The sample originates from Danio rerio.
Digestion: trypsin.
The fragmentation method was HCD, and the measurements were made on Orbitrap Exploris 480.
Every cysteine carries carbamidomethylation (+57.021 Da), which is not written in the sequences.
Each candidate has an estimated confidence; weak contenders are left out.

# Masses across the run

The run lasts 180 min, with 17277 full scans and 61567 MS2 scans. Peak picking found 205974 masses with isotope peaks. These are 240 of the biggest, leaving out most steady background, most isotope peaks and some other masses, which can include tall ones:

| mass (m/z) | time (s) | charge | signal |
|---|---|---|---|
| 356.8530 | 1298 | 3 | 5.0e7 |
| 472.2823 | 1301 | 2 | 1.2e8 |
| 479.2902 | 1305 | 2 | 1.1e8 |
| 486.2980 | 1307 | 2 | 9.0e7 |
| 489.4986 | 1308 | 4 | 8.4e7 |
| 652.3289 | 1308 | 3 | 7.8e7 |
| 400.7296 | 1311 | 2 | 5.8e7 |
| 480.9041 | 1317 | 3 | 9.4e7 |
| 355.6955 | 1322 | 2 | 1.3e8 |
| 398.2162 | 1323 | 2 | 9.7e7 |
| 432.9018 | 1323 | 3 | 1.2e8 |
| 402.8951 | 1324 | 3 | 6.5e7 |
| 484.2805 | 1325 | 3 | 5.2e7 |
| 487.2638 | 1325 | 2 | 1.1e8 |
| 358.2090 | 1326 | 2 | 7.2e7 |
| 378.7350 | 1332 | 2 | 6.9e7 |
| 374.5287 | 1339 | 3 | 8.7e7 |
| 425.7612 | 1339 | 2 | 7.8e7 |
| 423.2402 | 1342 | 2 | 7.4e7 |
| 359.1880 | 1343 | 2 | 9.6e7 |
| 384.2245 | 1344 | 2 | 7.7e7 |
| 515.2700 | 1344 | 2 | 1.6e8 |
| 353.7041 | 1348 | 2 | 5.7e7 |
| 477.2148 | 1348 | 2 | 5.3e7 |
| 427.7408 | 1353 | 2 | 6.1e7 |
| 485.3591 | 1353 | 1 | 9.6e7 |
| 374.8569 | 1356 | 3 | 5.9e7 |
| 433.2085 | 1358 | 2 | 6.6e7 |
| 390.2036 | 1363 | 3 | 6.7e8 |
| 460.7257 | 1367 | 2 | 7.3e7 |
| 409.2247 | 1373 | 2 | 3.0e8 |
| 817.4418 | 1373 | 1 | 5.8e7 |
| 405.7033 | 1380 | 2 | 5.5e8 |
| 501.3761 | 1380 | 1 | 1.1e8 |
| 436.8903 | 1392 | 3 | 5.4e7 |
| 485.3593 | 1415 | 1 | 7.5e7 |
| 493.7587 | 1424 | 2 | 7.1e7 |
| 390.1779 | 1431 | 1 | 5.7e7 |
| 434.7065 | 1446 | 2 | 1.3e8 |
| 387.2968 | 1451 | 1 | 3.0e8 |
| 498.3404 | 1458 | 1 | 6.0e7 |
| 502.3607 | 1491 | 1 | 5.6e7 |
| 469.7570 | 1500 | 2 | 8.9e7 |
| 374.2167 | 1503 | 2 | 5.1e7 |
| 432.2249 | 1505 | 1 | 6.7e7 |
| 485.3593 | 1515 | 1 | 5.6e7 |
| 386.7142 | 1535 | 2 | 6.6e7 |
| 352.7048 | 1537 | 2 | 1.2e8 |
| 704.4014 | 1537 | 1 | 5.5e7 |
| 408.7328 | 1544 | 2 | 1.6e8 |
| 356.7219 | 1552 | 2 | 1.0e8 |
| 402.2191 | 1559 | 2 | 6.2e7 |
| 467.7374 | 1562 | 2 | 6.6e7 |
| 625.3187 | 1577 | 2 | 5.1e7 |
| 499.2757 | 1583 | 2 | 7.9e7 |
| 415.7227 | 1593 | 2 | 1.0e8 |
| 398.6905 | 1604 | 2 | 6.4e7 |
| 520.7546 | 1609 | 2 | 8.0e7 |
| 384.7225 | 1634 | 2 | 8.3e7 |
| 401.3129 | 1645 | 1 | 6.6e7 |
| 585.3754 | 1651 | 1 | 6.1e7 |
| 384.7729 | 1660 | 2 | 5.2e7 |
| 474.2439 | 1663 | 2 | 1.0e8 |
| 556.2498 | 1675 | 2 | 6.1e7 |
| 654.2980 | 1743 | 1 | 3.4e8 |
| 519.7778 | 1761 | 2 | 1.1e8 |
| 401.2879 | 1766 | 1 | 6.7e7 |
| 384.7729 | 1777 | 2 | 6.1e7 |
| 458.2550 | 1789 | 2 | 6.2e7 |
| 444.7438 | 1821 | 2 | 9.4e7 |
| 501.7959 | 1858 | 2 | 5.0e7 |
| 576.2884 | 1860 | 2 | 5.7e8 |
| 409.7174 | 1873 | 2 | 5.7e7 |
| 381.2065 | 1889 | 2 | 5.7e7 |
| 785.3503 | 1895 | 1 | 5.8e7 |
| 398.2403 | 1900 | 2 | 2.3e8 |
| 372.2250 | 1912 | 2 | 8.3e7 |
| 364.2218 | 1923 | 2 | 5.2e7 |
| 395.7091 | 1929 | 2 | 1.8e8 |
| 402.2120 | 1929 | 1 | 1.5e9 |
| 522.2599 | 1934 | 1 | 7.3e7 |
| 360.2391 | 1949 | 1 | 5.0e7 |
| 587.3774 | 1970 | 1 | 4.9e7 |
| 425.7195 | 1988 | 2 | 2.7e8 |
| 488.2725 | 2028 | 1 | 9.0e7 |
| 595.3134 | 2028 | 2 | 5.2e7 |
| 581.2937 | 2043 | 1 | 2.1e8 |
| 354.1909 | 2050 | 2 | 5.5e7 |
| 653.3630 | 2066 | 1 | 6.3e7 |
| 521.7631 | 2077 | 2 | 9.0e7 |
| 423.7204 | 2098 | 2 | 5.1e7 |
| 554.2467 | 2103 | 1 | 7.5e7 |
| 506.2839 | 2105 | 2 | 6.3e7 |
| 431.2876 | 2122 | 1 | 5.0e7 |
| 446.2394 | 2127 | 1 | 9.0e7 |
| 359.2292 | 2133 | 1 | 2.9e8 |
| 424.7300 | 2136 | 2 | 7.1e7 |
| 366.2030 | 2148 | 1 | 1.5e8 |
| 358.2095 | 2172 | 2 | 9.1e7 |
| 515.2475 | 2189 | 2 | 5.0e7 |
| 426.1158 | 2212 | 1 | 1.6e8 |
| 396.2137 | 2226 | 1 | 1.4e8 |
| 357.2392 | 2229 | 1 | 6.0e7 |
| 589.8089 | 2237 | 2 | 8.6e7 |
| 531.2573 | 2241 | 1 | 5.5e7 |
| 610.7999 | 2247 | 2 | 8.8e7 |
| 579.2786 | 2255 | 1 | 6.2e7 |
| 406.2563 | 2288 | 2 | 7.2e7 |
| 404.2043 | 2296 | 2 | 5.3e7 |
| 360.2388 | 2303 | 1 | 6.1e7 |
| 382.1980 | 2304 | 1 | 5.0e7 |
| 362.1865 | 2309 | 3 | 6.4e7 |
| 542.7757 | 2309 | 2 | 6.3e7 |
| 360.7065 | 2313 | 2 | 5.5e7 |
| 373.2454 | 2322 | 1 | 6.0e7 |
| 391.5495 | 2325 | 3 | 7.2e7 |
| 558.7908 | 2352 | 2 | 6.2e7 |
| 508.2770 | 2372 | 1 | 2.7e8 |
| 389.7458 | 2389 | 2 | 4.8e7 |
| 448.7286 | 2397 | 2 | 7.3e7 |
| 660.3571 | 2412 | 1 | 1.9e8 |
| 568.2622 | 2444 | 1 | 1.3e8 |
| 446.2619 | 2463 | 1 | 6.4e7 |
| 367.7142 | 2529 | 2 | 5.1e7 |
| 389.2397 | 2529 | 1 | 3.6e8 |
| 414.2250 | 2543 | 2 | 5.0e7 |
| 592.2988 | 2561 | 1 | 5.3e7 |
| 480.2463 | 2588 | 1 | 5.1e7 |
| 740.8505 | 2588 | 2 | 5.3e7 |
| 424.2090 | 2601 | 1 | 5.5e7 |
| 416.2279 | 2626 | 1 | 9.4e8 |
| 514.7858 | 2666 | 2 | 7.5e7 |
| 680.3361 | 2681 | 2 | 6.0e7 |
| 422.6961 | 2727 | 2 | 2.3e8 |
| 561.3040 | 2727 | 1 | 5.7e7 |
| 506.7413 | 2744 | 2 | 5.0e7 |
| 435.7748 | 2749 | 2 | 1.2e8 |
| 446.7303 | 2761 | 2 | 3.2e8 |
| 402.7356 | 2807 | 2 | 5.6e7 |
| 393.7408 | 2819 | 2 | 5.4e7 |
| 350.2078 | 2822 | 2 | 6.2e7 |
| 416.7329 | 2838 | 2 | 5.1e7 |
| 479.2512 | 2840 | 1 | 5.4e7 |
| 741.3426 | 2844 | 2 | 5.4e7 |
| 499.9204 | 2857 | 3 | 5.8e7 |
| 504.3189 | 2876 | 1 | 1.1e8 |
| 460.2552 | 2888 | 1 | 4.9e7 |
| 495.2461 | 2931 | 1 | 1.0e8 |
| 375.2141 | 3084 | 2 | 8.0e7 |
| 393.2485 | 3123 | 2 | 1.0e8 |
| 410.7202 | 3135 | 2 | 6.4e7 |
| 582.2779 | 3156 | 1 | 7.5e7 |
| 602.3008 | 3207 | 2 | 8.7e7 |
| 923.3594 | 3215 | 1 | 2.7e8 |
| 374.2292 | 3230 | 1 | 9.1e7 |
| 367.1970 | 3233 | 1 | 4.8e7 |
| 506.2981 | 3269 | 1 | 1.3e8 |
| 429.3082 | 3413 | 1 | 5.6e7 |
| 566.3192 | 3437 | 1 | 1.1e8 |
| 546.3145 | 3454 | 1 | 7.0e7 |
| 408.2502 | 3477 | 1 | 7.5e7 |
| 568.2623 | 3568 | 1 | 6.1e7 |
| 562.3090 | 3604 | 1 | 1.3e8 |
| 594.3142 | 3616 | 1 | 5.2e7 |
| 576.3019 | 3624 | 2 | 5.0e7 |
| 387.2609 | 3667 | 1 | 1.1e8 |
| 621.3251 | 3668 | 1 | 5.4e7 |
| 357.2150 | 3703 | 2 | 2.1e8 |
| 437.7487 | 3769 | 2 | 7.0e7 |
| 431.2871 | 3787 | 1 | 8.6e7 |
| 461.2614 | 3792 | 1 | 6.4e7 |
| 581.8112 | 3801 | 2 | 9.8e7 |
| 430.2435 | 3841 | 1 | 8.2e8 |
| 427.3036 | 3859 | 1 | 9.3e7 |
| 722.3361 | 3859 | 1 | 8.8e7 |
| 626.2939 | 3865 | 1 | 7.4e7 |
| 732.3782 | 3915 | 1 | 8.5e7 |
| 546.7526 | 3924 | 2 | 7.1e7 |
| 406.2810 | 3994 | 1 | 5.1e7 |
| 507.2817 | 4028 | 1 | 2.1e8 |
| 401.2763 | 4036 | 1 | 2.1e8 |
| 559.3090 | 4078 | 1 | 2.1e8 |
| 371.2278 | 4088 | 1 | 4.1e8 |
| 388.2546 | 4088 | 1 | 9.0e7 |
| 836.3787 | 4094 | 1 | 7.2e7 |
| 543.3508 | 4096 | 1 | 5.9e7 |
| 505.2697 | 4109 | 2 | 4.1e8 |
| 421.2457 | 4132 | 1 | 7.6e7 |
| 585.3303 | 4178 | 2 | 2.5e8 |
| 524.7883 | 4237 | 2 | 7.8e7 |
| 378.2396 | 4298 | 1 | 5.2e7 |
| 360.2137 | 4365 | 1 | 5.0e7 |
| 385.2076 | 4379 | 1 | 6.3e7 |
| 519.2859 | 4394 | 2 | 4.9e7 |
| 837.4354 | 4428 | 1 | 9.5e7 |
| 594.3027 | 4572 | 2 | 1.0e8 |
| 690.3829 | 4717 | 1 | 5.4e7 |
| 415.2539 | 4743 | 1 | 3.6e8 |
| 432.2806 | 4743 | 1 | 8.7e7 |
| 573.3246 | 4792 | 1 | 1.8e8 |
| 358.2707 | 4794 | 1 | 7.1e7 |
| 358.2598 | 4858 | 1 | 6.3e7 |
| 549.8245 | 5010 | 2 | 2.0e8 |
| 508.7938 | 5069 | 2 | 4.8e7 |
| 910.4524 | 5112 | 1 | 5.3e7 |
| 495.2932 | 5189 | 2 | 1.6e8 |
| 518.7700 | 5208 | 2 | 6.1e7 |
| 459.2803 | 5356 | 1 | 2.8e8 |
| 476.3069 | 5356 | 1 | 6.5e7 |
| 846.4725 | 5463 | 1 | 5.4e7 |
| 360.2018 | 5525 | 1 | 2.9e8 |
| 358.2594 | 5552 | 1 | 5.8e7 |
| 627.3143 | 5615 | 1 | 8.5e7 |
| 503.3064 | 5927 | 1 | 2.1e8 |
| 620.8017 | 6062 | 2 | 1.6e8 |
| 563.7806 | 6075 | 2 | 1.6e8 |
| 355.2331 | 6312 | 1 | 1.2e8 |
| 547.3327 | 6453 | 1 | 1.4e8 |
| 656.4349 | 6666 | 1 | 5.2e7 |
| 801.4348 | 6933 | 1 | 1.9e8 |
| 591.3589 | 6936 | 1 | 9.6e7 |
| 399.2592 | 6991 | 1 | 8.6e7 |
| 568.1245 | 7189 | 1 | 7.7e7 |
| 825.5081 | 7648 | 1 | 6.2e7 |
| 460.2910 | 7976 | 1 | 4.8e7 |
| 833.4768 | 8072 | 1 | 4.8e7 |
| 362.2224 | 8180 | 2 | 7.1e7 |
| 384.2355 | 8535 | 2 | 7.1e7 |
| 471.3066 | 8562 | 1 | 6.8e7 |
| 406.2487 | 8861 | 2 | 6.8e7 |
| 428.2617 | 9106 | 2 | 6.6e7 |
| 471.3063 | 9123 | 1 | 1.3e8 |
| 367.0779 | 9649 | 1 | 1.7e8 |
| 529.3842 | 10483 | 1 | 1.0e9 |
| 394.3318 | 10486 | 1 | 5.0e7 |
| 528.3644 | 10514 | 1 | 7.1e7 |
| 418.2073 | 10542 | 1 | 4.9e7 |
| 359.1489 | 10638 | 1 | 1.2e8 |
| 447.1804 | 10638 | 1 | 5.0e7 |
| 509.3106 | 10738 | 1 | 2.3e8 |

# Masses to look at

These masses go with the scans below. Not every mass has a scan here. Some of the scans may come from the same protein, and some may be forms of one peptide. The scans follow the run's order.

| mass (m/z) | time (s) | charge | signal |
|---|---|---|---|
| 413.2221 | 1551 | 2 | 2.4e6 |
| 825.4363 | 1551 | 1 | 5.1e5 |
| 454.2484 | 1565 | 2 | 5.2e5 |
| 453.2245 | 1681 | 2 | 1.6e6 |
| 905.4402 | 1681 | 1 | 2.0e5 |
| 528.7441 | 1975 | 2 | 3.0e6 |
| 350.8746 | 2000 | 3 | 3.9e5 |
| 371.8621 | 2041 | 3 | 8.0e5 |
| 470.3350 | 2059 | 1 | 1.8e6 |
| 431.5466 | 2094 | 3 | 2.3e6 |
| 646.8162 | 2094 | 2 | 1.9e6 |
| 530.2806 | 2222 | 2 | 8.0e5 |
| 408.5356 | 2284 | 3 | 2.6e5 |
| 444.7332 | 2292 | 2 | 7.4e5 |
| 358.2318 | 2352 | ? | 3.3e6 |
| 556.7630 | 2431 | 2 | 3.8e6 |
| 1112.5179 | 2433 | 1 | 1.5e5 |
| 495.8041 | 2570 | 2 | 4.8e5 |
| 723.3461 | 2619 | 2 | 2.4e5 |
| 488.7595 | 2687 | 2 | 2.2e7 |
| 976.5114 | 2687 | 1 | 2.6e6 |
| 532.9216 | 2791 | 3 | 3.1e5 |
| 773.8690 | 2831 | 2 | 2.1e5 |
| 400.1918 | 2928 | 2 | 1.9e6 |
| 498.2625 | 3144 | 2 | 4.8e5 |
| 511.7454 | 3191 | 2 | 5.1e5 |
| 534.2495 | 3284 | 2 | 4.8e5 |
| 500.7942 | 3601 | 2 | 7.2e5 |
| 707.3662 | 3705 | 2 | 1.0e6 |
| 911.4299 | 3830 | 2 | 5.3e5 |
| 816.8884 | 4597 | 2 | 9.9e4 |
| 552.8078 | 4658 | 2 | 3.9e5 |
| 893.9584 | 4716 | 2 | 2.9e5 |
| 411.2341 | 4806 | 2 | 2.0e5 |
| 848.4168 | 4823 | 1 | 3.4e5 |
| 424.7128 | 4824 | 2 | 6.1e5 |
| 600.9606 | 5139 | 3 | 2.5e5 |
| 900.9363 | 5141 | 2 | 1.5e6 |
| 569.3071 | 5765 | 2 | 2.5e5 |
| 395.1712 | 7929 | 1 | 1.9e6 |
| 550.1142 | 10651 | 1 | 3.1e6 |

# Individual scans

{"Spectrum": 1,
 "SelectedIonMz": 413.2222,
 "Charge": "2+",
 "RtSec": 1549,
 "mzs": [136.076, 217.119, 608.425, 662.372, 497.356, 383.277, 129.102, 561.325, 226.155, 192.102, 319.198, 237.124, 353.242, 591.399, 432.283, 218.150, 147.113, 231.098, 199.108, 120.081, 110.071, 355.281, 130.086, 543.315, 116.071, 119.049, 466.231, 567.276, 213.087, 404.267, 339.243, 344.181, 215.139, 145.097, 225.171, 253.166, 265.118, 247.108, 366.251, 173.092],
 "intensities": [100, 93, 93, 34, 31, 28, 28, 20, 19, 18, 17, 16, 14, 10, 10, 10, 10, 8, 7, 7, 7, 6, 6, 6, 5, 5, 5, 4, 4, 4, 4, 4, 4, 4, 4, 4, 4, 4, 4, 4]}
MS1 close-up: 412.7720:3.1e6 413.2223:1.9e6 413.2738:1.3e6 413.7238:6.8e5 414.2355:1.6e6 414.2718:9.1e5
Leading candidate: YTEITAK - 0.99
Peak annotations: y1-H2O = 129.102 | y1-NH3 = 130.086 | imm. Y = 136.076 | y1 = 147.113 | y2 = 218.150 | a2 = 237.124 | b2-H2O = 247.108 | b2 = 265.118 | y3 = 319.198 | int(TEI) = 344.181 | y4 = 432.283 | y5-H2O = 543.315 | y5 = 561.325 | y6 = 662.372

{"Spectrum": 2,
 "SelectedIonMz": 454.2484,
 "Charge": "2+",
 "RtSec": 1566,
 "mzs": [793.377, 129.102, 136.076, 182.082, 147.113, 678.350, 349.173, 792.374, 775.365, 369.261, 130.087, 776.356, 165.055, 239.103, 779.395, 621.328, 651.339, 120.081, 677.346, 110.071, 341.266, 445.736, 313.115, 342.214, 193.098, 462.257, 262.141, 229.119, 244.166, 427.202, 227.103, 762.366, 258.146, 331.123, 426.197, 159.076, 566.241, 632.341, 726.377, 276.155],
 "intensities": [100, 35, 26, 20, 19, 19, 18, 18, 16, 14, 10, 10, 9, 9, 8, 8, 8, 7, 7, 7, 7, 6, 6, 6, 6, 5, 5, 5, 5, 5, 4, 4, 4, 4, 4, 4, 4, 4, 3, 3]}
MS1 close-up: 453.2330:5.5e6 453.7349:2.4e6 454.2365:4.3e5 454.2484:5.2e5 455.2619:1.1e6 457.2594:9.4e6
Leading candidate: KQDFLEK - 0.95
Peak annotations: imm. F = 120.081 | y1-H2O = 129.102 | y1-NH3 = 130.087 | y1 = 147.113 | y2-H2O = 258.146 | y2 = 276.155 | precursor-NH3^2 = 445.736 | b5 = 632.341 | y5 = 651.339 | y6-NH3 = 762.366 | y6 = 779.395

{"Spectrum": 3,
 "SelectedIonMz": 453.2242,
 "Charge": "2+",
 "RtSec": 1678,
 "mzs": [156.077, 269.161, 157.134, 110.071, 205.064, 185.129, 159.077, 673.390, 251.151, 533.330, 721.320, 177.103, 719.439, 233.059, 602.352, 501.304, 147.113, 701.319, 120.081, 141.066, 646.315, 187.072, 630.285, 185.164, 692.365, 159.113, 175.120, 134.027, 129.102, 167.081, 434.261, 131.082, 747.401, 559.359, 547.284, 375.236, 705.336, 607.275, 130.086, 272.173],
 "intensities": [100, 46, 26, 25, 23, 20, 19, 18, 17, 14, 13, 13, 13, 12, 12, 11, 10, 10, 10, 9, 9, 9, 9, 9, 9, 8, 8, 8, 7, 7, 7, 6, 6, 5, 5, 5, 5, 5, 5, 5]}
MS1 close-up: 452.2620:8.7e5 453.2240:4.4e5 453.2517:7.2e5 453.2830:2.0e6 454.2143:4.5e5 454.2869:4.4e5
Leading candidate: ALNMAEEK - 0.99
Peak annotations: y1-H2O = 129.102 | y1-NH3 = 130.086 | y1 = 147.113 | a2 = 157.134 | b2 = 185.129 | y5 = 607.275 | y6 = 721.320

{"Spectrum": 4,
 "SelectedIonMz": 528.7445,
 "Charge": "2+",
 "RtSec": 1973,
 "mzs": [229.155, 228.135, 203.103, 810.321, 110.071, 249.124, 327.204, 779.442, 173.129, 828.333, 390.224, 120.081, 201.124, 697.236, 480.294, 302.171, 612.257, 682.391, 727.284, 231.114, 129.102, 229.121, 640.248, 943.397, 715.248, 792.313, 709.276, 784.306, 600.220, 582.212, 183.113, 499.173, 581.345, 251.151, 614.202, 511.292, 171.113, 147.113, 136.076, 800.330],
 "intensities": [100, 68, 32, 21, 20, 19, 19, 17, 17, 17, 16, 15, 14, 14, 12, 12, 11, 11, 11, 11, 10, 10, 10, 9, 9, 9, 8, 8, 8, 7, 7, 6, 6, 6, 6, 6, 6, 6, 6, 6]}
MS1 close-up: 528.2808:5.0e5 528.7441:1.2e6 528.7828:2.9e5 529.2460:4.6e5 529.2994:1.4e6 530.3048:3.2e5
Leading candidate: LDNCHSTPL - 0.99
Peak annotations: imm. H = 110.071 | a2 = 201.124 | b2 = 229.121 | y2 = 229.155 | int(NCHS) = 499.173 | a5 = 612.257 | b5 = 640.248 | b6-H2O = 709.276 | b6 = 727.284 | b7-H2O = 810.321 | b7 = 828.333 | y8 = 943.397

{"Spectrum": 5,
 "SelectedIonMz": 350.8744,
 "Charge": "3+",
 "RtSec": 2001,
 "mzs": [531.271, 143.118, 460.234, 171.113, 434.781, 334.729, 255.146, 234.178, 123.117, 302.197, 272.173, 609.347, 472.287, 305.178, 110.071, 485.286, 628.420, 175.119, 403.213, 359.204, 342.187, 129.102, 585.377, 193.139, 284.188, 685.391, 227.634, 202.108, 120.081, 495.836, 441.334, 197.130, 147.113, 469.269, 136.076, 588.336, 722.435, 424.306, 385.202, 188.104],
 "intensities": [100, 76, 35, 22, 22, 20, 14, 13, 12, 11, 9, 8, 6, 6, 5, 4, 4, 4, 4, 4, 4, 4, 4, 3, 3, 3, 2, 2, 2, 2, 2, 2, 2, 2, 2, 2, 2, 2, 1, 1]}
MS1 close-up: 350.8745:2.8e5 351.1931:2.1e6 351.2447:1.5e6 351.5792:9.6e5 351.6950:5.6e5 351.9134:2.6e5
Leading candidate: INTIHISPR - 0.90
Peak annotations: imm. H = 110.071 | y1 = 175.119 | y2-NH3 = 255.146 | y2 = 272.173 | y5^2 = 305.178 | y3 = 359.204 | y8^2 = 469.269 | y4 = 472.287 | y5 = 609.347 | y6 = 722.435

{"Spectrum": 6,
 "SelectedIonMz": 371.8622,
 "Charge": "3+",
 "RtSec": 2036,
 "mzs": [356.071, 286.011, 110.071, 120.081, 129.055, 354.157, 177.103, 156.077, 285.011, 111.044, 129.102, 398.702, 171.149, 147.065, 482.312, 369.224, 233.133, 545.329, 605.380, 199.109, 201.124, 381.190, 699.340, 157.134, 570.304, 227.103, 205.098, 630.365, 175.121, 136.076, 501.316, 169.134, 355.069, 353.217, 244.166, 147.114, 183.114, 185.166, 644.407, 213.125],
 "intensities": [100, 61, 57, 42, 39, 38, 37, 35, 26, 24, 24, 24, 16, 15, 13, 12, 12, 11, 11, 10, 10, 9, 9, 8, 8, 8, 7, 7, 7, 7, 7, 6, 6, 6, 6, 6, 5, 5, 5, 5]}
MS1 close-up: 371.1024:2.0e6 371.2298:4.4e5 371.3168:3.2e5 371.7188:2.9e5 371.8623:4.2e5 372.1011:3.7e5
Leading candidate: GFLPEASQKH - 0.75
Peak annotations: imm. H = 110.071 | imm. F = 120.081 | y1 = 156.077 | a2 = 177.103 | b2 = 205.098 | y7^2 = 398.702 | y5 = 570.304 | y6 = 699.340

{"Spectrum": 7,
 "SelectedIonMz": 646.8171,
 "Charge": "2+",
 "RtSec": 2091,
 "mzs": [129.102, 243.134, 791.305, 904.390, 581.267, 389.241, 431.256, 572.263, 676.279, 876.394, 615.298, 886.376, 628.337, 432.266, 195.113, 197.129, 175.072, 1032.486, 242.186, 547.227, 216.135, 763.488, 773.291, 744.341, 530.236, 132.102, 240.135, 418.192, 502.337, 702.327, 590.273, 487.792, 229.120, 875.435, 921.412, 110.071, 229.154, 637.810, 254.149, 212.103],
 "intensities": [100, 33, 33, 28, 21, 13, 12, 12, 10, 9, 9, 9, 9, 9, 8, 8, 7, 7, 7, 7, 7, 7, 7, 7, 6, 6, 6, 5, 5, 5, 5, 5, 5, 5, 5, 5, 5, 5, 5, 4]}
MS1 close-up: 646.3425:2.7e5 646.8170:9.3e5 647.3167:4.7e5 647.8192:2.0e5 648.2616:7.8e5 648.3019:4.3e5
Leading candidate: DKSSEELDLEK - 0.90
Peak annotations: y1-H2O = 129.102 | a2 = 216.135 | y3 = 389.241 | b4 = 418.192 | precursor-H2O^2 = 637.810 | b6 = 676.279 | y7 = 875.435 | a8 = 876.394 | b8-H2O = 886.376 | b8 = 904.390 | y9-NH3 = 1032.486

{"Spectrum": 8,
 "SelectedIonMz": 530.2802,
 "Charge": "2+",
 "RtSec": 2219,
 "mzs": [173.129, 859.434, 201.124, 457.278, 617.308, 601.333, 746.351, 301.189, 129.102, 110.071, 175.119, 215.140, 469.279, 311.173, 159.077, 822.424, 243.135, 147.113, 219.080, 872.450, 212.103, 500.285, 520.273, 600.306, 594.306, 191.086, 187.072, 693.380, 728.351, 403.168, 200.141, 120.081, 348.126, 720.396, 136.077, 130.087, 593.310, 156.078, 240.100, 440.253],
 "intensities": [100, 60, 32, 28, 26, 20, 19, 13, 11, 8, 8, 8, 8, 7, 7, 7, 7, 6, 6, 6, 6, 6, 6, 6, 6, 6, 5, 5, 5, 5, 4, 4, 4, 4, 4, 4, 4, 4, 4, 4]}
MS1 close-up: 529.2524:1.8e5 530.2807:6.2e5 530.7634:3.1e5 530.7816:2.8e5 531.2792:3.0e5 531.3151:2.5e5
Leading candidate: TVLECPNVK - 0.99
Peak annotations: y1-H2O = 129.102 | y1-NH3 = 130.087 | y1 = 147.113 | a2 = 173.129 | b2 = 201.124 | int(PN) = 212.103 | int(LE-CO) = 215.140 | int(LE) = 243.135 | int(PNV) = 311.173 | int(LEC) = 403.168 | y4-NH3 = 440.253 | y4 = 457.278 | y5 = 617.308 | y6 = 746.351 | y7 = 859.434

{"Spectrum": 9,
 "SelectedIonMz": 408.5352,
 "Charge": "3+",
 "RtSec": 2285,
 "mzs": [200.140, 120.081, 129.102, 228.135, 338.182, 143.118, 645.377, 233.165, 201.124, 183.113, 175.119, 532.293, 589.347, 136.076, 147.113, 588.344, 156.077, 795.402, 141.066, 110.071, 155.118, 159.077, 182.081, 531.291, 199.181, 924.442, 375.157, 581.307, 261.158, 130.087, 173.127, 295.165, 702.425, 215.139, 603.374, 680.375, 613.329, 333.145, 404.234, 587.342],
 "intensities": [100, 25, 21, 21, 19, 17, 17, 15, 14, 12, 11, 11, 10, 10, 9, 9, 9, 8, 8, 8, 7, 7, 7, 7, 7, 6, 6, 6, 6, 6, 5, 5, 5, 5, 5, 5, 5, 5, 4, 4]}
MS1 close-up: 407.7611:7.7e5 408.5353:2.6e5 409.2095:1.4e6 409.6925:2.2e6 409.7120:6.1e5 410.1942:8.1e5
Leading candidate: ADLEDVKDYR - 0.99
Peak annotations: imm. Y = 136.076 | a2 = 159.077 | y1 = 175.119 | y2 = 338.182 | y4 = 581.307 | y5 = 680.375 | y6 = 795.402 | y7 = 924.442

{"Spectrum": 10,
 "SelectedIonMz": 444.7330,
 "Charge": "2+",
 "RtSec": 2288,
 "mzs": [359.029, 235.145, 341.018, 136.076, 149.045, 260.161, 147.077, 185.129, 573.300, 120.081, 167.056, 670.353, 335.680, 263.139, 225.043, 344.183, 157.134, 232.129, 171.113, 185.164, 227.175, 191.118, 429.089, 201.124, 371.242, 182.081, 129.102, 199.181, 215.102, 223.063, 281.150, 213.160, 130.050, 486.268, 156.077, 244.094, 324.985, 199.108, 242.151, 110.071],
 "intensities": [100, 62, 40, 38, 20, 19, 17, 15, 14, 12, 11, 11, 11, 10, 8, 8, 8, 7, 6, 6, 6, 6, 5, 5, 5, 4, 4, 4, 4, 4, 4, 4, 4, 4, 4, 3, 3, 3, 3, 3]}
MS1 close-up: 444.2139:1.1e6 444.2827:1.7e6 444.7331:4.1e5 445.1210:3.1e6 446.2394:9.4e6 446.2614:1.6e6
Leading candidate: FAPSDVPR - 0.80
Peak annotations: imm. F = 120.081 | a2 = 191.118 | y6^2 = 335.680 | y3 = 371.242 | y4 = 486.268 | y5 = 573.300 | y6 = 670.353

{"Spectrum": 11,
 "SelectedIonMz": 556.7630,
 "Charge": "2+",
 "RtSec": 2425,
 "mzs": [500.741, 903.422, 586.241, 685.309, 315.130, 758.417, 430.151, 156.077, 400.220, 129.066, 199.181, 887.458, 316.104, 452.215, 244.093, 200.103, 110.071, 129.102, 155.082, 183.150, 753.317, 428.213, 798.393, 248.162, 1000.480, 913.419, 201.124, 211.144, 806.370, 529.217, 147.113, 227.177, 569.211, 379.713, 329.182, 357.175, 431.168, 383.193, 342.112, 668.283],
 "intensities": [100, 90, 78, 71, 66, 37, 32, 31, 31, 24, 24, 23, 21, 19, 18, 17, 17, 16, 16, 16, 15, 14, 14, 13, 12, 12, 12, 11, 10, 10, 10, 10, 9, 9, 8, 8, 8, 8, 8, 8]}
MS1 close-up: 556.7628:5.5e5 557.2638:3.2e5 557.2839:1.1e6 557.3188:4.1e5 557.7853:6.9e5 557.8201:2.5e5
Leading candidate: AGADIVGVNCH - 0.99
Peak annotations: imm. H = 110.071 | b2 = 129.066 | y1 = 156.077 | b3 = 200.103 | int(GAD) = 244.093 | b4 = 315.130 | y2 = 316.104 | int(GADI) = 357.175 | a5 = 400.220 | b5 = 428.213 | y3 = 430.151 | int(GVNC) = 431.168 | y4 = 529.217 | y5-NH3 = 569.211 | y5 = 586.241 | y6-NH3 = 668.283 | y6 = 685.309 | y7 = 798.393 | y8 = 913.419

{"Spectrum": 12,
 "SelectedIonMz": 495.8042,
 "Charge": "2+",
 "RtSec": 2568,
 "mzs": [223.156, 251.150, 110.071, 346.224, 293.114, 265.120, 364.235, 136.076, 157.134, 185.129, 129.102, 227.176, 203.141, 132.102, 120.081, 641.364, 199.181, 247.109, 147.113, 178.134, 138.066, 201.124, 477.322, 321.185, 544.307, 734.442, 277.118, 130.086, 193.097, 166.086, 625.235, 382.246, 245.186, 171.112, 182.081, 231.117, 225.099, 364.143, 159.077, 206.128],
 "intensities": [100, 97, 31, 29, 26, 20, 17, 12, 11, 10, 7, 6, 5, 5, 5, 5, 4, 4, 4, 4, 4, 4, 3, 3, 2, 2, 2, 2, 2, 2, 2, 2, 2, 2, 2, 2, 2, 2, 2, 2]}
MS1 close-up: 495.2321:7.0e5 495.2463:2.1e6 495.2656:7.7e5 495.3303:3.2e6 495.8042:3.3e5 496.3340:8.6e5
Leading candidate: KQLDVFIK - 0.90
Peak annotations: imm. F = 120.081 | y1-H2O = 129.102 | y1-NH3 = 130.086 | y1 = 147.113 | y6 = 734.442

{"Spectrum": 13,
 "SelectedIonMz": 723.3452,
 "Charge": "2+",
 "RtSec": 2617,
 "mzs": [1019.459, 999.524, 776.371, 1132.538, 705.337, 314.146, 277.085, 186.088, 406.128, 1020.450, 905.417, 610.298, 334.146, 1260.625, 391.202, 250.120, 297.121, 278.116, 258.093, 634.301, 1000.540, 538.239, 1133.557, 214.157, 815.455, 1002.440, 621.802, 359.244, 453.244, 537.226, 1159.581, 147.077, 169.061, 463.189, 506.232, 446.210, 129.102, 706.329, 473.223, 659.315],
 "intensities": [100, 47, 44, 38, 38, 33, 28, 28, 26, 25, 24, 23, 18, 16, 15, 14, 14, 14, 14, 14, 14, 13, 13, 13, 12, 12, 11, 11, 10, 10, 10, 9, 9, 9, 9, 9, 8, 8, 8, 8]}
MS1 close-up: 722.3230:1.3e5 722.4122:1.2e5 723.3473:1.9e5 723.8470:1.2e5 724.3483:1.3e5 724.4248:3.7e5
Leading candidate: GQQINEAACDLAR - 0.99
Peak annotations: b2-NH3 = 169.061 | b2 = 186.088 | b3-NH3 = 297.121 | b3 = 314.146 | y3 = 359.244 | y11-H2O^2 = 621.802 | y5 = 634.301 | y6 = 705.337 | y7 = 776.371 | y8 = 905.417 | y9-NH3 = 1002.440 | y9 = 1019.459 | y10 = 1132.538 | y11 = 1260.625

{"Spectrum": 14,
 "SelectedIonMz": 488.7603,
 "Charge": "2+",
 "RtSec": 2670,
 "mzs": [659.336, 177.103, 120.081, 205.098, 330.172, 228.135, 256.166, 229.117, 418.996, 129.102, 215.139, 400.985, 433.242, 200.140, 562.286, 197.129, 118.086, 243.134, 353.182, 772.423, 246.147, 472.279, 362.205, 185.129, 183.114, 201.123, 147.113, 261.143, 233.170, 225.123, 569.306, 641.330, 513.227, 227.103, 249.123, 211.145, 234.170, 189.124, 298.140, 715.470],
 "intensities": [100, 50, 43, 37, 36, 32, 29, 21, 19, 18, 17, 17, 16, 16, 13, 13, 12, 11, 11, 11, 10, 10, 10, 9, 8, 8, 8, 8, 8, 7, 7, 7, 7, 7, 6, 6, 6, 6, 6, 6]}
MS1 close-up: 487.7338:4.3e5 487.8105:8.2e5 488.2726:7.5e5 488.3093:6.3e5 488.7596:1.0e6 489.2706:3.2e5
Leading candidate: GFLPEASQK - 0.99
Peak annotations: imm. F = 120.081 | y1-H2O = 129.102 | y1 = 147.113 | a2 = 177.103 | b2 = 205.098 | int(LP) = 211.145 | int(PE) = 227.103 | int(PEA) = 298.140 | y6^2 = 330.172 | y3 = 362.205 | y4 = 433.242 | y5 = 562.286 | y6-H2O = 641.330 | y6 = 659.336 | y7 = 772.423

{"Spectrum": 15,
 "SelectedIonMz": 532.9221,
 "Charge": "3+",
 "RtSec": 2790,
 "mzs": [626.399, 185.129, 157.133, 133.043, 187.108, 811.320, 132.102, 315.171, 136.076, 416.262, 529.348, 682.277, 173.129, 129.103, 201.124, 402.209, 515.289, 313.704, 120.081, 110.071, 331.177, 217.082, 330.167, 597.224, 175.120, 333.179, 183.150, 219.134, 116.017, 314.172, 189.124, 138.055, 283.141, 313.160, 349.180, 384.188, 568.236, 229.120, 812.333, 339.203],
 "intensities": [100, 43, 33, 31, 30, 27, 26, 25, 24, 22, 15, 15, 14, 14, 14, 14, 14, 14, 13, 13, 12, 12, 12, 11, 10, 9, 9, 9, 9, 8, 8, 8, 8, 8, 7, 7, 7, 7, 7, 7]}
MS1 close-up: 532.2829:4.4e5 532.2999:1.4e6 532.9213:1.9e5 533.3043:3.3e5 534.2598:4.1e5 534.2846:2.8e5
Leading candidate: DVTHDNECPIQIR - 0.99
Peak annotations: imm. H = 110.071 | imm. C(cam) = 133.043 | y1 = 175.120 | a2 = 187.108 | y5^2 = 313.704 | int(PIQ) = 339.203 | y3 = 416.262 | y4 = 529.348 | b5 = 568.236 | y5 = 626.399 | b6 = 682.277 | b7 = 811.320

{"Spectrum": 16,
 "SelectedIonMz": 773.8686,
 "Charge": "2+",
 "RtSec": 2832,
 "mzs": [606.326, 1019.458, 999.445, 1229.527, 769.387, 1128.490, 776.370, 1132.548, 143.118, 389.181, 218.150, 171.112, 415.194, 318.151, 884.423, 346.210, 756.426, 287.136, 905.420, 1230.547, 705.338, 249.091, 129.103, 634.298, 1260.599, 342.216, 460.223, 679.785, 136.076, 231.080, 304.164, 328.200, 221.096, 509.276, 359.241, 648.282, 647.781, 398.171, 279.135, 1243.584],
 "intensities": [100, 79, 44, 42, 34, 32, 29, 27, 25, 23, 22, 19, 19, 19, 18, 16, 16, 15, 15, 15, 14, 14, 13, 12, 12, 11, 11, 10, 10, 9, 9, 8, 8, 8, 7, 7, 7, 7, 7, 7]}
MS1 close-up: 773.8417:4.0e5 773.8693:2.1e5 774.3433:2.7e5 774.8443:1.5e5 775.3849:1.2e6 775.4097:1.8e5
Relative to scan 13, the neutral mass is about 101.05 Da heavier. Shared peaks include that scan's y3, y5, y6, y7, y8, y9, y10 and y11. Moved by the same mass: that scan's b2 to 287.136 (b3 here), b3 to 415.194 (b4 here).
Leading candidate: TGQQINEAACDLAR - 0.99
Peak annotations: b3 = 287.136 | y3-NH3 = 342.216 | y3 = 359.241 | b4-NH3 = 398.171 | b4 = 415.194 | y5 = 634.298 | y6 = 705.338 | y7 = 776.370 | y8 = 905.420 | y9 = 1019.458 | y10 = 1132.548 | y11-NH3 = 1243.584 | y11 = 1260.599

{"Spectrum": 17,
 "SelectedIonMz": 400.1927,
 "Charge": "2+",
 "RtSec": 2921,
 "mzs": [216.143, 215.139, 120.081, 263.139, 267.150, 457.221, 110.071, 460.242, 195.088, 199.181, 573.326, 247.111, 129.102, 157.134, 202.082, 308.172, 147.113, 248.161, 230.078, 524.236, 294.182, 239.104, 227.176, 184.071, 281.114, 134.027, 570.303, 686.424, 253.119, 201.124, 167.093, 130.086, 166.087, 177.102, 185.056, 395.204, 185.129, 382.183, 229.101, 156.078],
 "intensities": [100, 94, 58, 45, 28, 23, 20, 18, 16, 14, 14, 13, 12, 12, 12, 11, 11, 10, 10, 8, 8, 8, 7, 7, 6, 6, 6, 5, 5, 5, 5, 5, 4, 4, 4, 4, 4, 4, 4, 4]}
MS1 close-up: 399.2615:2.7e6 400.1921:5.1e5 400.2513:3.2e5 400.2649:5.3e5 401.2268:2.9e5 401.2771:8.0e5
Leading candidate: NDLGHPF - 0.95
Peak annotations: imm. H = 110.071 | imm. F = 120.081 | y1 = 166.087 | a2 = 202.082 | b2 = 230.078 | y2 = 263.139 | int(LGH) = 308.172 | y4 = 457.221 | y5 = 570.303

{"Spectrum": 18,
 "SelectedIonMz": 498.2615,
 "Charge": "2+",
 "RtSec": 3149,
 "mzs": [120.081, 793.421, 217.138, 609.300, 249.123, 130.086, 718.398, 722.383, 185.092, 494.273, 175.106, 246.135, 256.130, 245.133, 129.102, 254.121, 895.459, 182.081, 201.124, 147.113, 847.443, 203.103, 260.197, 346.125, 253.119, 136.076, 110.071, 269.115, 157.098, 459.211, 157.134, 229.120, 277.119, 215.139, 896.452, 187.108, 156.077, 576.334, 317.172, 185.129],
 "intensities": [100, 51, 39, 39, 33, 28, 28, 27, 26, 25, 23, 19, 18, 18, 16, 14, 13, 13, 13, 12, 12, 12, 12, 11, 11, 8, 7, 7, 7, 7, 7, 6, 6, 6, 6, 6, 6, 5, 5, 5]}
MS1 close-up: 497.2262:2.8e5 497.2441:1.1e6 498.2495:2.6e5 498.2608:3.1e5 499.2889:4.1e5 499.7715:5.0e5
Leading candidate: TTALDATFR - 0.99
Peak annotations: imm. F = 120.081 | int(AL-CO) = 157.134 | a2 = 175.106 | b2-H2O = 185.092 | int(AL) = 185.129 | int(LD-CO) = 201.124 | b2 = 203.103 | int(LD) = 229.120 | int(TF) = 249.123 | b3-H2O = 256.130 | y4 = 494.273 | y5 = 609.300 | y6 = 722.383 | y7 = 793.421

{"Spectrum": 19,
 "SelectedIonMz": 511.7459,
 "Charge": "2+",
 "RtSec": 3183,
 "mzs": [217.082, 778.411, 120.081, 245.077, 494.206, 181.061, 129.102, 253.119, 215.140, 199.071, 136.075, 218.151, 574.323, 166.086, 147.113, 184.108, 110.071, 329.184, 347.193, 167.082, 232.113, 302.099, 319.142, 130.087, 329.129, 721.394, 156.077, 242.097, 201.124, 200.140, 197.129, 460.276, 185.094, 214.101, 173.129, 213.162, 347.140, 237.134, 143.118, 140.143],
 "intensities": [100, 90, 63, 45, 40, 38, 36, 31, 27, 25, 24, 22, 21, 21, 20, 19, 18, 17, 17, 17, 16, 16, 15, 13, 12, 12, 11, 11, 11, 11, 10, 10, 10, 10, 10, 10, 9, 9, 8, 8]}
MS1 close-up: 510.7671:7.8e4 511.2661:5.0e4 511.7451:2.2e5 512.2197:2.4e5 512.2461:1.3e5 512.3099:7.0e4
Leading candidate: DEGFNIEAK - 0.99
Peak annotations: imm. F = 120.081 | y1-H2O = 129.102 | y1-NH3 = 130.087 | y1 = 147.113 | y2-H2O = 200.140 | y2-NH3 = 201.124 | a2 = 217.082 | y2 = 218.151 | b2 = 245.077 | b3 = 302.099 | int(GFN) = 319.142 | y3-H2O = 329.184 | y3 = 347.193 | y4 = 460.276 | y5 = 574.323 | y6 = 721.394 | y7 = 778.411

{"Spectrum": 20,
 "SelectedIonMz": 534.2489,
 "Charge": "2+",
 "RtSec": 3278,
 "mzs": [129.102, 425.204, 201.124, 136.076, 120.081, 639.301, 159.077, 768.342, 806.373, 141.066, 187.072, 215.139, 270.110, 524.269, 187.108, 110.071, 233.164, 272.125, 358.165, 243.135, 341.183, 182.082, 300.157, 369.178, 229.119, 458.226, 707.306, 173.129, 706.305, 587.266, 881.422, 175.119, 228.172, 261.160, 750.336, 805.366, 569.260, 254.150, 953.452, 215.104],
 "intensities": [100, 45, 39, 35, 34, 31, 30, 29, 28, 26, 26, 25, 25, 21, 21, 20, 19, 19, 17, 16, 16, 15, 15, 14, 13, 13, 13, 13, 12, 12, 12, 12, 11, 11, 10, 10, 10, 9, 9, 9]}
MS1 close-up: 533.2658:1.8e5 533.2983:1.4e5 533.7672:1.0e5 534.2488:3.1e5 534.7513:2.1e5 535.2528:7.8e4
Compared with scan 9, this peptide measures about 156.10 Da lighter. Moved by the same mass: scan 9's y2 to 182.082 (y1 here), y4 to 425.204 (y3 here), y5 to 524.269 (y4 here), y6 to 639.301 (y5 here), y7 to 768.342 (y6 here).
Leading candidate: ADLEDVKDY - 0.99
Peak annotations: imm. Y = 136.076 | a2 = 159.077 | y1 = 182.082 | b2 = 187.072 | b3 = 300.157 | y3 = 425.204 | int(DVKD) = 458.226 | y4 = 524.269 | y5 = 639.301 | y6-H2O = 750.336 | y6 = 768.342 | y7 = 881.422

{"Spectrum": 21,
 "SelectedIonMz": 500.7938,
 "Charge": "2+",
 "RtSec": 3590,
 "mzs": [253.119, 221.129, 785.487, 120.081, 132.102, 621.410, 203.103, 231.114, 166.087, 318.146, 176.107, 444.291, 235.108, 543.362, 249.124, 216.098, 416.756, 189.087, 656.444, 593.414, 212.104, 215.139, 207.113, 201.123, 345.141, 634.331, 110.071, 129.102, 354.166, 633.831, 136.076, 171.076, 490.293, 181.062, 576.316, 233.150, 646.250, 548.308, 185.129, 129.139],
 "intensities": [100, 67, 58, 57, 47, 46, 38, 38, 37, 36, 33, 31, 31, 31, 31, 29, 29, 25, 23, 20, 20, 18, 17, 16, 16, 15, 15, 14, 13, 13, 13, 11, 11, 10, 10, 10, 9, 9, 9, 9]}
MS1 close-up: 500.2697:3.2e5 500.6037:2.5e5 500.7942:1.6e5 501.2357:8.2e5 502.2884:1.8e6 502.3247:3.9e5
Leading candidate: SQELVGVLR - 0.98
Peak annotations: b2 = 216.098 | b3 = 345.141 | y4 = 444.291 | y5 = 543.362 | y6 = 656.444 | y7 = 785.487

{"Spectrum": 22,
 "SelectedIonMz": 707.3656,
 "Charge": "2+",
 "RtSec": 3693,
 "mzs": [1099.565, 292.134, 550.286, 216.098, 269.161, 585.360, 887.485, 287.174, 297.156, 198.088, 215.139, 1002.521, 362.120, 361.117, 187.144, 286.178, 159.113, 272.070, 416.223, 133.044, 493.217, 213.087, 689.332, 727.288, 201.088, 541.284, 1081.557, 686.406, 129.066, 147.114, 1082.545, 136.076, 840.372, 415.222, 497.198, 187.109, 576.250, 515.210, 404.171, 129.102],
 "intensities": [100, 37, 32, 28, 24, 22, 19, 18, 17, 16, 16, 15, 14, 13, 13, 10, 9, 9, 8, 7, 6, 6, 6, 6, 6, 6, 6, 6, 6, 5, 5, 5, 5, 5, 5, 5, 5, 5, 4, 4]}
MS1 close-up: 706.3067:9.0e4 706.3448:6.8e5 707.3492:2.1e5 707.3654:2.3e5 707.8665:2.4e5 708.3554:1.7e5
Leading candidate: AGSVPDSNTPDILK - 0.99
Peak annotations: b2 = 129.066 | y1-H2O = 129.102 | y1 = 147.114 | int(SV-CO) = 159.113 | int(SV) = 187.109 | b3-H2O = 198.088 | int(PD) = 213.087 | b3 = 216.098 | b4-H2O = 297.156 | int(PDSNT) = 515.210 | y10-H2O^2 = 541.284 | y10^2 = 550.286 | y5 = 585.360 | y6 = 686.406 | y8 = 887.485 | y9 = 1002.521 | y10-H2O = 1081.557 | y10-NH3 = 1082.545 | y10 = 1099.565

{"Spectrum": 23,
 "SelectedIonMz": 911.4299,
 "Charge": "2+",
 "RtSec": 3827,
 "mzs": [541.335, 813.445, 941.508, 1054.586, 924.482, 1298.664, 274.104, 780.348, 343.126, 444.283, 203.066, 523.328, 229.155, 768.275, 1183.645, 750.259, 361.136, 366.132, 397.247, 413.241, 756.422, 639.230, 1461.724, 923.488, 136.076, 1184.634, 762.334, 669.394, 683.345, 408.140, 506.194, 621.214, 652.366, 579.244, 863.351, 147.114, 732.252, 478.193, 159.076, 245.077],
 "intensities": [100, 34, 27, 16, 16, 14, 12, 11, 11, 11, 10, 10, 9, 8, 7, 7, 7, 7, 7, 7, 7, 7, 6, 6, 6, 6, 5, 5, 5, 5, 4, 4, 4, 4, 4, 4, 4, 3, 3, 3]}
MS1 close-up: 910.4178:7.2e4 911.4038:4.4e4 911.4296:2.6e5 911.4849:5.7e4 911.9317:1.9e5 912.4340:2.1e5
Leading candidate: SDASYDEIQGSQPPSLK - 0.99
Peak annotations: imm. Y = 136.076 | y1 = 147.114 | int(AS) = 159.076 | b2 = 203.066 | int(DE) = 245.077 | b3 = 274.104 | b4-H2O = 343.126 | b4 = 361.136 | int(SYD) = 366.132 | int(YDE) = 408.140 | y4 = 444.283 | b5-H2O = 506.194 | y5-H2O = 523.328 | y5 = 541.335 | b6-H2O = 621.214 | b6 = 639.230 | y6-NH3 = 652.366 | y6 = 669.394 | b7-H2O = 750.259 | y7 = 756.422 | b7 = 768.275 | y8 = 813.445 | b8-H2O = 863.351 | y9-H2O = 923.488 | y9-NH3 = 924.482 | y9 = 941.508 | y10 = 1054.586 | y11 = 1183.645 | y12 = 1298.664 | y13 = 1461.724

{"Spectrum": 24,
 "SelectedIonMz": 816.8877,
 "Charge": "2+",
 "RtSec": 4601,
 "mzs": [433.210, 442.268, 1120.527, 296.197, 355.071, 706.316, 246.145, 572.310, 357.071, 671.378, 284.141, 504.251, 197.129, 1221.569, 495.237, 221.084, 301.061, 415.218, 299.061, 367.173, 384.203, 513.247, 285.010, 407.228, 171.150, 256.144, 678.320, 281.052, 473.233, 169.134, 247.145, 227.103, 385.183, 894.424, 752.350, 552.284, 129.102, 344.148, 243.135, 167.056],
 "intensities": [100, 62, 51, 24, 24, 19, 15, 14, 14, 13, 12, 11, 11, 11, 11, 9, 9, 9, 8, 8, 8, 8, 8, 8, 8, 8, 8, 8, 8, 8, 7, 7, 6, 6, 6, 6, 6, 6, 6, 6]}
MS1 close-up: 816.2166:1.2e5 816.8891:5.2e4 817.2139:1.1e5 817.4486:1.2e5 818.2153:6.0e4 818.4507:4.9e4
Leading candidate: AGPWTPEAAAEHPEAV - 0.90
Peak annotations: y4 = 415.218 | b5-H2O = 495.237 | b5 = 513.247 | y5 = 552.284 | y7 = 752.350 | y9 = 894.424 | y11 = 1120.527 | y12 = 1221.569

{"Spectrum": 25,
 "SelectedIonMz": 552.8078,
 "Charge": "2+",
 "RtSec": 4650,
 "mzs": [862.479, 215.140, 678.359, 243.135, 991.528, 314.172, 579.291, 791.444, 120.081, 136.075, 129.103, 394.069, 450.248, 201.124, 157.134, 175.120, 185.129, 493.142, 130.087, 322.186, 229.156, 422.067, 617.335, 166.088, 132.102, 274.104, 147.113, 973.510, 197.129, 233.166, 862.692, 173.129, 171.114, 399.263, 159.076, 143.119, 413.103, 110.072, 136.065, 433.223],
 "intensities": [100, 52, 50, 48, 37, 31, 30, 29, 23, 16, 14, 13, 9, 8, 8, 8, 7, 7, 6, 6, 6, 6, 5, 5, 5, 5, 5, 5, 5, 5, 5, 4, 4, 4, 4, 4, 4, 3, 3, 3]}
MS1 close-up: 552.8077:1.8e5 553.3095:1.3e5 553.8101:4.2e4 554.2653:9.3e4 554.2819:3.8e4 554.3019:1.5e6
Leading candidate: IEALVEQFR - 0.99
Peak annotations: imm. F = 120.081 | int(AL-CO) = 157.134 | y1 = 175.120 | int(AL) = 185.129 | a2 = 215.140 | b2 = 243.135 | b3 = 314.172 | y2 = 322.186 | y3-NH3 = 433.223 | y3 = 450.248 | y4 = 579.291 | y5 = 678.359 | y6 = 791.444 | y7 = 862.479 | y8-H2O = 973.510 | y8 = 991.528

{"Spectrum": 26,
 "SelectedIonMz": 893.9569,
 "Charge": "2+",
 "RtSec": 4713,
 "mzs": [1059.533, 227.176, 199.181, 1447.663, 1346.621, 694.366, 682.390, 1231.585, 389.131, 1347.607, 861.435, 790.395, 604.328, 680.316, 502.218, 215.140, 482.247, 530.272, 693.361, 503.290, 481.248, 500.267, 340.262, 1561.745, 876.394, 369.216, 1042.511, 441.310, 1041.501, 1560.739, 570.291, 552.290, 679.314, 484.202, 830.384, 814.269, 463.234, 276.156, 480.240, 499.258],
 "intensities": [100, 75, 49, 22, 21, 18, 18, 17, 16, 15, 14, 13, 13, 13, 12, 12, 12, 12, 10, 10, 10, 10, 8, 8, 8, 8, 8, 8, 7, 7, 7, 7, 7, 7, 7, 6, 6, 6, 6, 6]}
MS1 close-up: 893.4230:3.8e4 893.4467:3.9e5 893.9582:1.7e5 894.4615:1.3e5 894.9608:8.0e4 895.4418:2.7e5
Leading candidate: ILLTDGDPTAGETNIEK - 0.99
Peak annotations: a2 = 199.181 | int(LT) = 215.140 | b2 = 227.176 | y2 = 276.156 | b3 = 340.262 | int(TDGD) = 389.131 | b4 = 441.310 | y4 = 503.290 | y10^2 = 530.272 | y5 = 604.328 | y7 = 790.395 | y8 = 861.435 | y10-NH3 = 1042.511 | y10 = 1059.533 | y12 = 1231.585 | y13 = 1346.621 | y14 = 1447.663 | y15 = 1560.739 | y15 M+1 = 1561.745

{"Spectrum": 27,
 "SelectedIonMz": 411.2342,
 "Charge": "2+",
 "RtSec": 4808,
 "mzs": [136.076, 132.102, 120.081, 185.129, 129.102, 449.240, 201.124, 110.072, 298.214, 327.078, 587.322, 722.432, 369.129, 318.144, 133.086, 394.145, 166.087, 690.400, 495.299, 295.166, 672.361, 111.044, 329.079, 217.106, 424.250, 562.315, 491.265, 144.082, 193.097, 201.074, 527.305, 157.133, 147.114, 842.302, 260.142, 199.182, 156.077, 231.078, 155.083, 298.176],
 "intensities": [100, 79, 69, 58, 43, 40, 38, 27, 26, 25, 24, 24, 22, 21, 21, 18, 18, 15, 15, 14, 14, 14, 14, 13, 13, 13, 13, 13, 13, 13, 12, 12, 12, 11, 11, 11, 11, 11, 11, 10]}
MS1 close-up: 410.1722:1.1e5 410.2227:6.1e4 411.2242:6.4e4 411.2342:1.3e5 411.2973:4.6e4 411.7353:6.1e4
Leading candidate: MKLPGYL - 0.90
Peak annotations: y1 = 132.102 | imm. Y = 136.076 | b2 = 260.142 | y2 = 295.166 | int(PGY) = 318.144 | y4 = 449.240 | b5 = 527.305 | b6-H2O = 672.361

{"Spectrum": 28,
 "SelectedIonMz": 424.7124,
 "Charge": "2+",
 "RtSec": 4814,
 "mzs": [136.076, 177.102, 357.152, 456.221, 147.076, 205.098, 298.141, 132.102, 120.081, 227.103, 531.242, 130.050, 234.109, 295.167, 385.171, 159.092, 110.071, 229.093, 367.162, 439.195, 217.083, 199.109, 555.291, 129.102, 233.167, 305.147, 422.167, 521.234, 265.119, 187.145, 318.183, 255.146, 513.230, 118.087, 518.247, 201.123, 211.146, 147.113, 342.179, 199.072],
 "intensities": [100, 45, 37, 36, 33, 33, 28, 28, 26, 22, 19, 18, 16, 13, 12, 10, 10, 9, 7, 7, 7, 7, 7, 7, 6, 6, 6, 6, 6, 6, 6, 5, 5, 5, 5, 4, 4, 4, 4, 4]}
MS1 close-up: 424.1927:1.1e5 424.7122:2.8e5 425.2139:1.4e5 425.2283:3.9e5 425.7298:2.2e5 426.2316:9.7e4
Relative to scan 14, this peptide measures about 128.10 Da lighter. Recurring here: that scan's b2. Moved by the same mass: that scan's y3 to 234.109 (y2 here), y4 to 305.147 (y3 here), y6 to 531.242 (y5 here).
Leading candidate: GFLPEASQ - 0.98
Peak annotations: imm. F = 120.081 | y1-NH3 = 130.050 | y1 = 147.076 | a2 = 177.102 | b2 = 205.098 | y2-NH3 = 217.083 | y2 = 234.109 | int(PEA) = 298.141 | y3 = 305.147 | b3 = 318.183 | int(PEAS) = 385.171 | y5-H2O = 513.230 | y5 = 531.242

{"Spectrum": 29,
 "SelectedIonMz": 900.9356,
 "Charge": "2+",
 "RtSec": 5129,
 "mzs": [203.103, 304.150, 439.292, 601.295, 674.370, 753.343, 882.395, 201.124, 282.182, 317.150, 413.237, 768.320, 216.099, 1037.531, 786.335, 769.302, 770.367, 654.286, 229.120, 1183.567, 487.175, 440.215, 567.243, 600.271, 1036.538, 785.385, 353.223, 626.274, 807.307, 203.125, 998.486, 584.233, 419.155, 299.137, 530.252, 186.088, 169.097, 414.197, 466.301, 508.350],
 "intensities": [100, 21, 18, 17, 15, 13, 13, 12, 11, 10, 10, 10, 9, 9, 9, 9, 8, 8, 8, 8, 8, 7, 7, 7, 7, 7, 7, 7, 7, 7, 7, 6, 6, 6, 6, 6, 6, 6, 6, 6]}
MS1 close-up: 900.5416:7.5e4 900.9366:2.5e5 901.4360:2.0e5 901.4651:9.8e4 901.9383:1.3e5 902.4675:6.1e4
Leading candidate: EVANEGDALVAGGVSQTPS - 0.90
Peak annotations: int(AN) = 186.088 | a2 = 201.124 | y2 = 203.103 | int(SQ) = 216.099 | b2 = 229.120 | int(SQT-H2O) = 299.137 | y3 = 304.150 | int(SQT) = 317.150 | b4 = 414.197 | b6 = 600.271 | y6-NH3 = 601.295 | b8-H2O = 768.320 | b8-NH3 = 769.302 | y9-H2O = 785.385 | b8 = 786.335 | b9-NH3 = 882.395 | b10 = 998.486 | b13 = 1183.567

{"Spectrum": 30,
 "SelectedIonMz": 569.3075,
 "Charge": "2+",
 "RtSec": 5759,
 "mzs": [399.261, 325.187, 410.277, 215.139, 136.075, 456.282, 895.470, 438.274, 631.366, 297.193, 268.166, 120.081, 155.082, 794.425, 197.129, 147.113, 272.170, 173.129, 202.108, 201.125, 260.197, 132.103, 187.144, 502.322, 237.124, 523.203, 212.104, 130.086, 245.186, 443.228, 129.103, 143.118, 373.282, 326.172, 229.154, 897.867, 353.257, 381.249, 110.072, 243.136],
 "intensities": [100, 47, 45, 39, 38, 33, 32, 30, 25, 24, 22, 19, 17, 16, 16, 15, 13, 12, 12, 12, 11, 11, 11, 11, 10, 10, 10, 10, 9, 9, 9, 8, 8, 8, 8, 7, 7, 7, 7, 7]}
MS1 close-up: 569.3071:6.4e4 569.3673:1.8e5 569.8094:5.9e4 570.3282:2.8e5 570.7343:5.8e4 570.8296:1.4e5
Leading candidate: ELTYEELLK - 0.99
Peak annotations: y1-H2O = 129.103 | y1-NH3 = 130.086 | imm. Y = 136.075 | y1 = 147.113 | a2 = 215.139 | b2 = 243.136 | y2 = 260.197 | b3-H2O = 326.172 | y3 = 373.282 | y4 = 502.322 | int(TYEE) = 523.203 | y5 = 631.366 | y6 = 794.425 | y7 = 895.470

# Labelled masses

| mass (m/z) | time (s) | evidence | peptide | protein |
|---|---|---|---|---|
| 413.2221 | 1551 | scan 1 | YTEITAK | agla |
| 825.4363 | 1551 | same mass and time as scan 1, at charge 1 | YTEITAK | agla |
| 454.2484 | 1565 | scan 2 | KQDFLEK | chmp4c |
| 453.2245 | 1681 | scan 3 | ALNMAEEK | agla |
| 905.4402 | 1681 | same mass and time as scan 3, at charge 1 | ALNMAEEK | agla |
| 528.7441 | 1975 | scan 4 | LDNCHSTPL | agla |
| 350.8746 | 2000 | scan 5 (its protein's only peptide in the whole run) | INTIHISPR | mrpl21 (rests on one peptide) |
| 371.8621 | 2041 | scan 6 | GFLPEASQKH (uncertain) | bhmt, if the peptide is right |
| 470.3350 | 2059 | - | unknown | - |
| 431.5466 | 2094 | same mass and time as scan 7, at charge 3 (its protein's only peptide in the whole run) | DKSSEELDLEK | Uncharacterized protein (A0AC58J4J8) (rests on one peptide) |
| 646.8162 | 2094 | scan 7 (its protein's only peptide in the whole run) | DKSSEELDLEK | Uncharacterized protein (A0AC58J4J8) (rests on one peptide) |
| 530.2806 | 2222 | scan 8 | TVLECPNVK | ostc |
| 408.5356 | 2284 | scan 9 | ADLEDVKDYR | itih3b.2 |
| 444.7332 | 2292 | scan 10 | FAPSDVPR (uncertain) | itih3b.2, if the peptide is right |
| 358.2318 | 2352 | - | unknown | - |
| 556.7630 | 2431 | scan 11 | AGADIVGVNCH | bhmt |
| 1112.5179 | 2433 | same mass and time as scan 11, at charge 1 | AGADIVGVNCH | bhmt |
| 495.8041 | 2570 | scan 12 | KQLDVFIK | bhmt |
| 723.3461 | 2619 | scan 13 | GQQINEAACDLAR | bhmt |
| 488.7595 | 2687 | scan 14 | GFLPEASQK | bhmt |
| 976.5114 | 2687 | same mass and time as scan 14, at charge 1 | GFLPEASQK | bhmt |
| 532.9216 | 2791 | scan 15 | DVTHDNECPIQIR | agla |
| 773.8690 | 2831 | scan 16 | TGQQINEAACDLAR | bhmt |
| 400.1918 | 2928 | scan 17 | NDLGHPF | agla |
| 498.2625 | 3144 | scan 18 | TTALDATFR | agla |
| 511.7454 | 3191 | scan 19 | DEGFNIEAK | agla |
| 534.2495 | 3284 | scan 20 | ADLEDVKDY | itih3b.2 |
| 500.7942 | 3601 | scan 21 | SQELVGVLR | agla |
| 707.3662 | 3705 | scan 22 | AGSVPDSNTPDILK | agla |
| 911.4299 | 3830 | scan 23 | SDASYDEIQGSQPPSLK | itih3b.2 |
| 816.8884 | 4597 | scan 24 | AGPWTPEAAAEHPEAV | bhmt |
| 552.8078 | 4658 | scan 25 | IEALVEQFR | agla |
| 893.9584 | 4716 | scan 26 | ILLTDGDPTAGETNIEK | itih3b.2 |
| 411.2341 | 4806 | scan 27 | MKLPGYL | ostc |
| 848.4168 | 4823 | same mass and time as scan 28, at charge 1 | GFLPEASQ | bhmt |
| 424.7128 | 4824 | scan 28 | GFLPEASQ | bhmt |
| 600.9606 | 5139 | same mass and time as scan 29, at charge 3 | EVANEGDALVAGGVSQTPS | bhmt |
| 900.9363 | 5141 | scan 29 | EVANEGDALVAGGVSQTPS | bhmt |
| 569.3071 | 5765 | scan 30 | ELTYEELLK | itih3b.2 |
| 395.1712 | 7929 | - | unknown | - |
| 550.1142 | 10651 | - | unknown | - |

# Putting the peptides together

- Scans 1, 3, 4, 15, 17, 18, 19, 21, 22 and 25: 10 peptides of Glycogen debranching enzyme isoform X2 (agla, A0AC58H2E3). These scans cover residues 306-314, 513-519, 526-534, 624-636, 857-865, 877-890, 951-957, 1017-1025, 1233-1241 and 1401-1408 of its 1533 residues.
- Scans 8 and 27: 2 peptides of Oligosaccharyltransferase complex subunit ostc (ostc, Q7ZWJ3). These scans cover residues 10-18 and 141-147 of its 149 residues.
- Scans 9, 20, 23, 26 and 30: 5 peptides of Uncharacterized protein isoform X1 (itih3b.2, A0A8M6Z906). These scans cover residues 142-150, 375-391, 866-882 and 890-899 of its 929 residues. Scan 10 may belong here too.
- Scans 11, 12, 13, 14, 16, 24, 28 and 29: 8 peptides of Betaine--homocysteine S-methyltransferase 1 (bhmt, Q32LQ4). These scans cover residues 38-53, 90-122, 138-145, 203-213 and 314-322 of its 400 residues. Scan 6 may belong here too.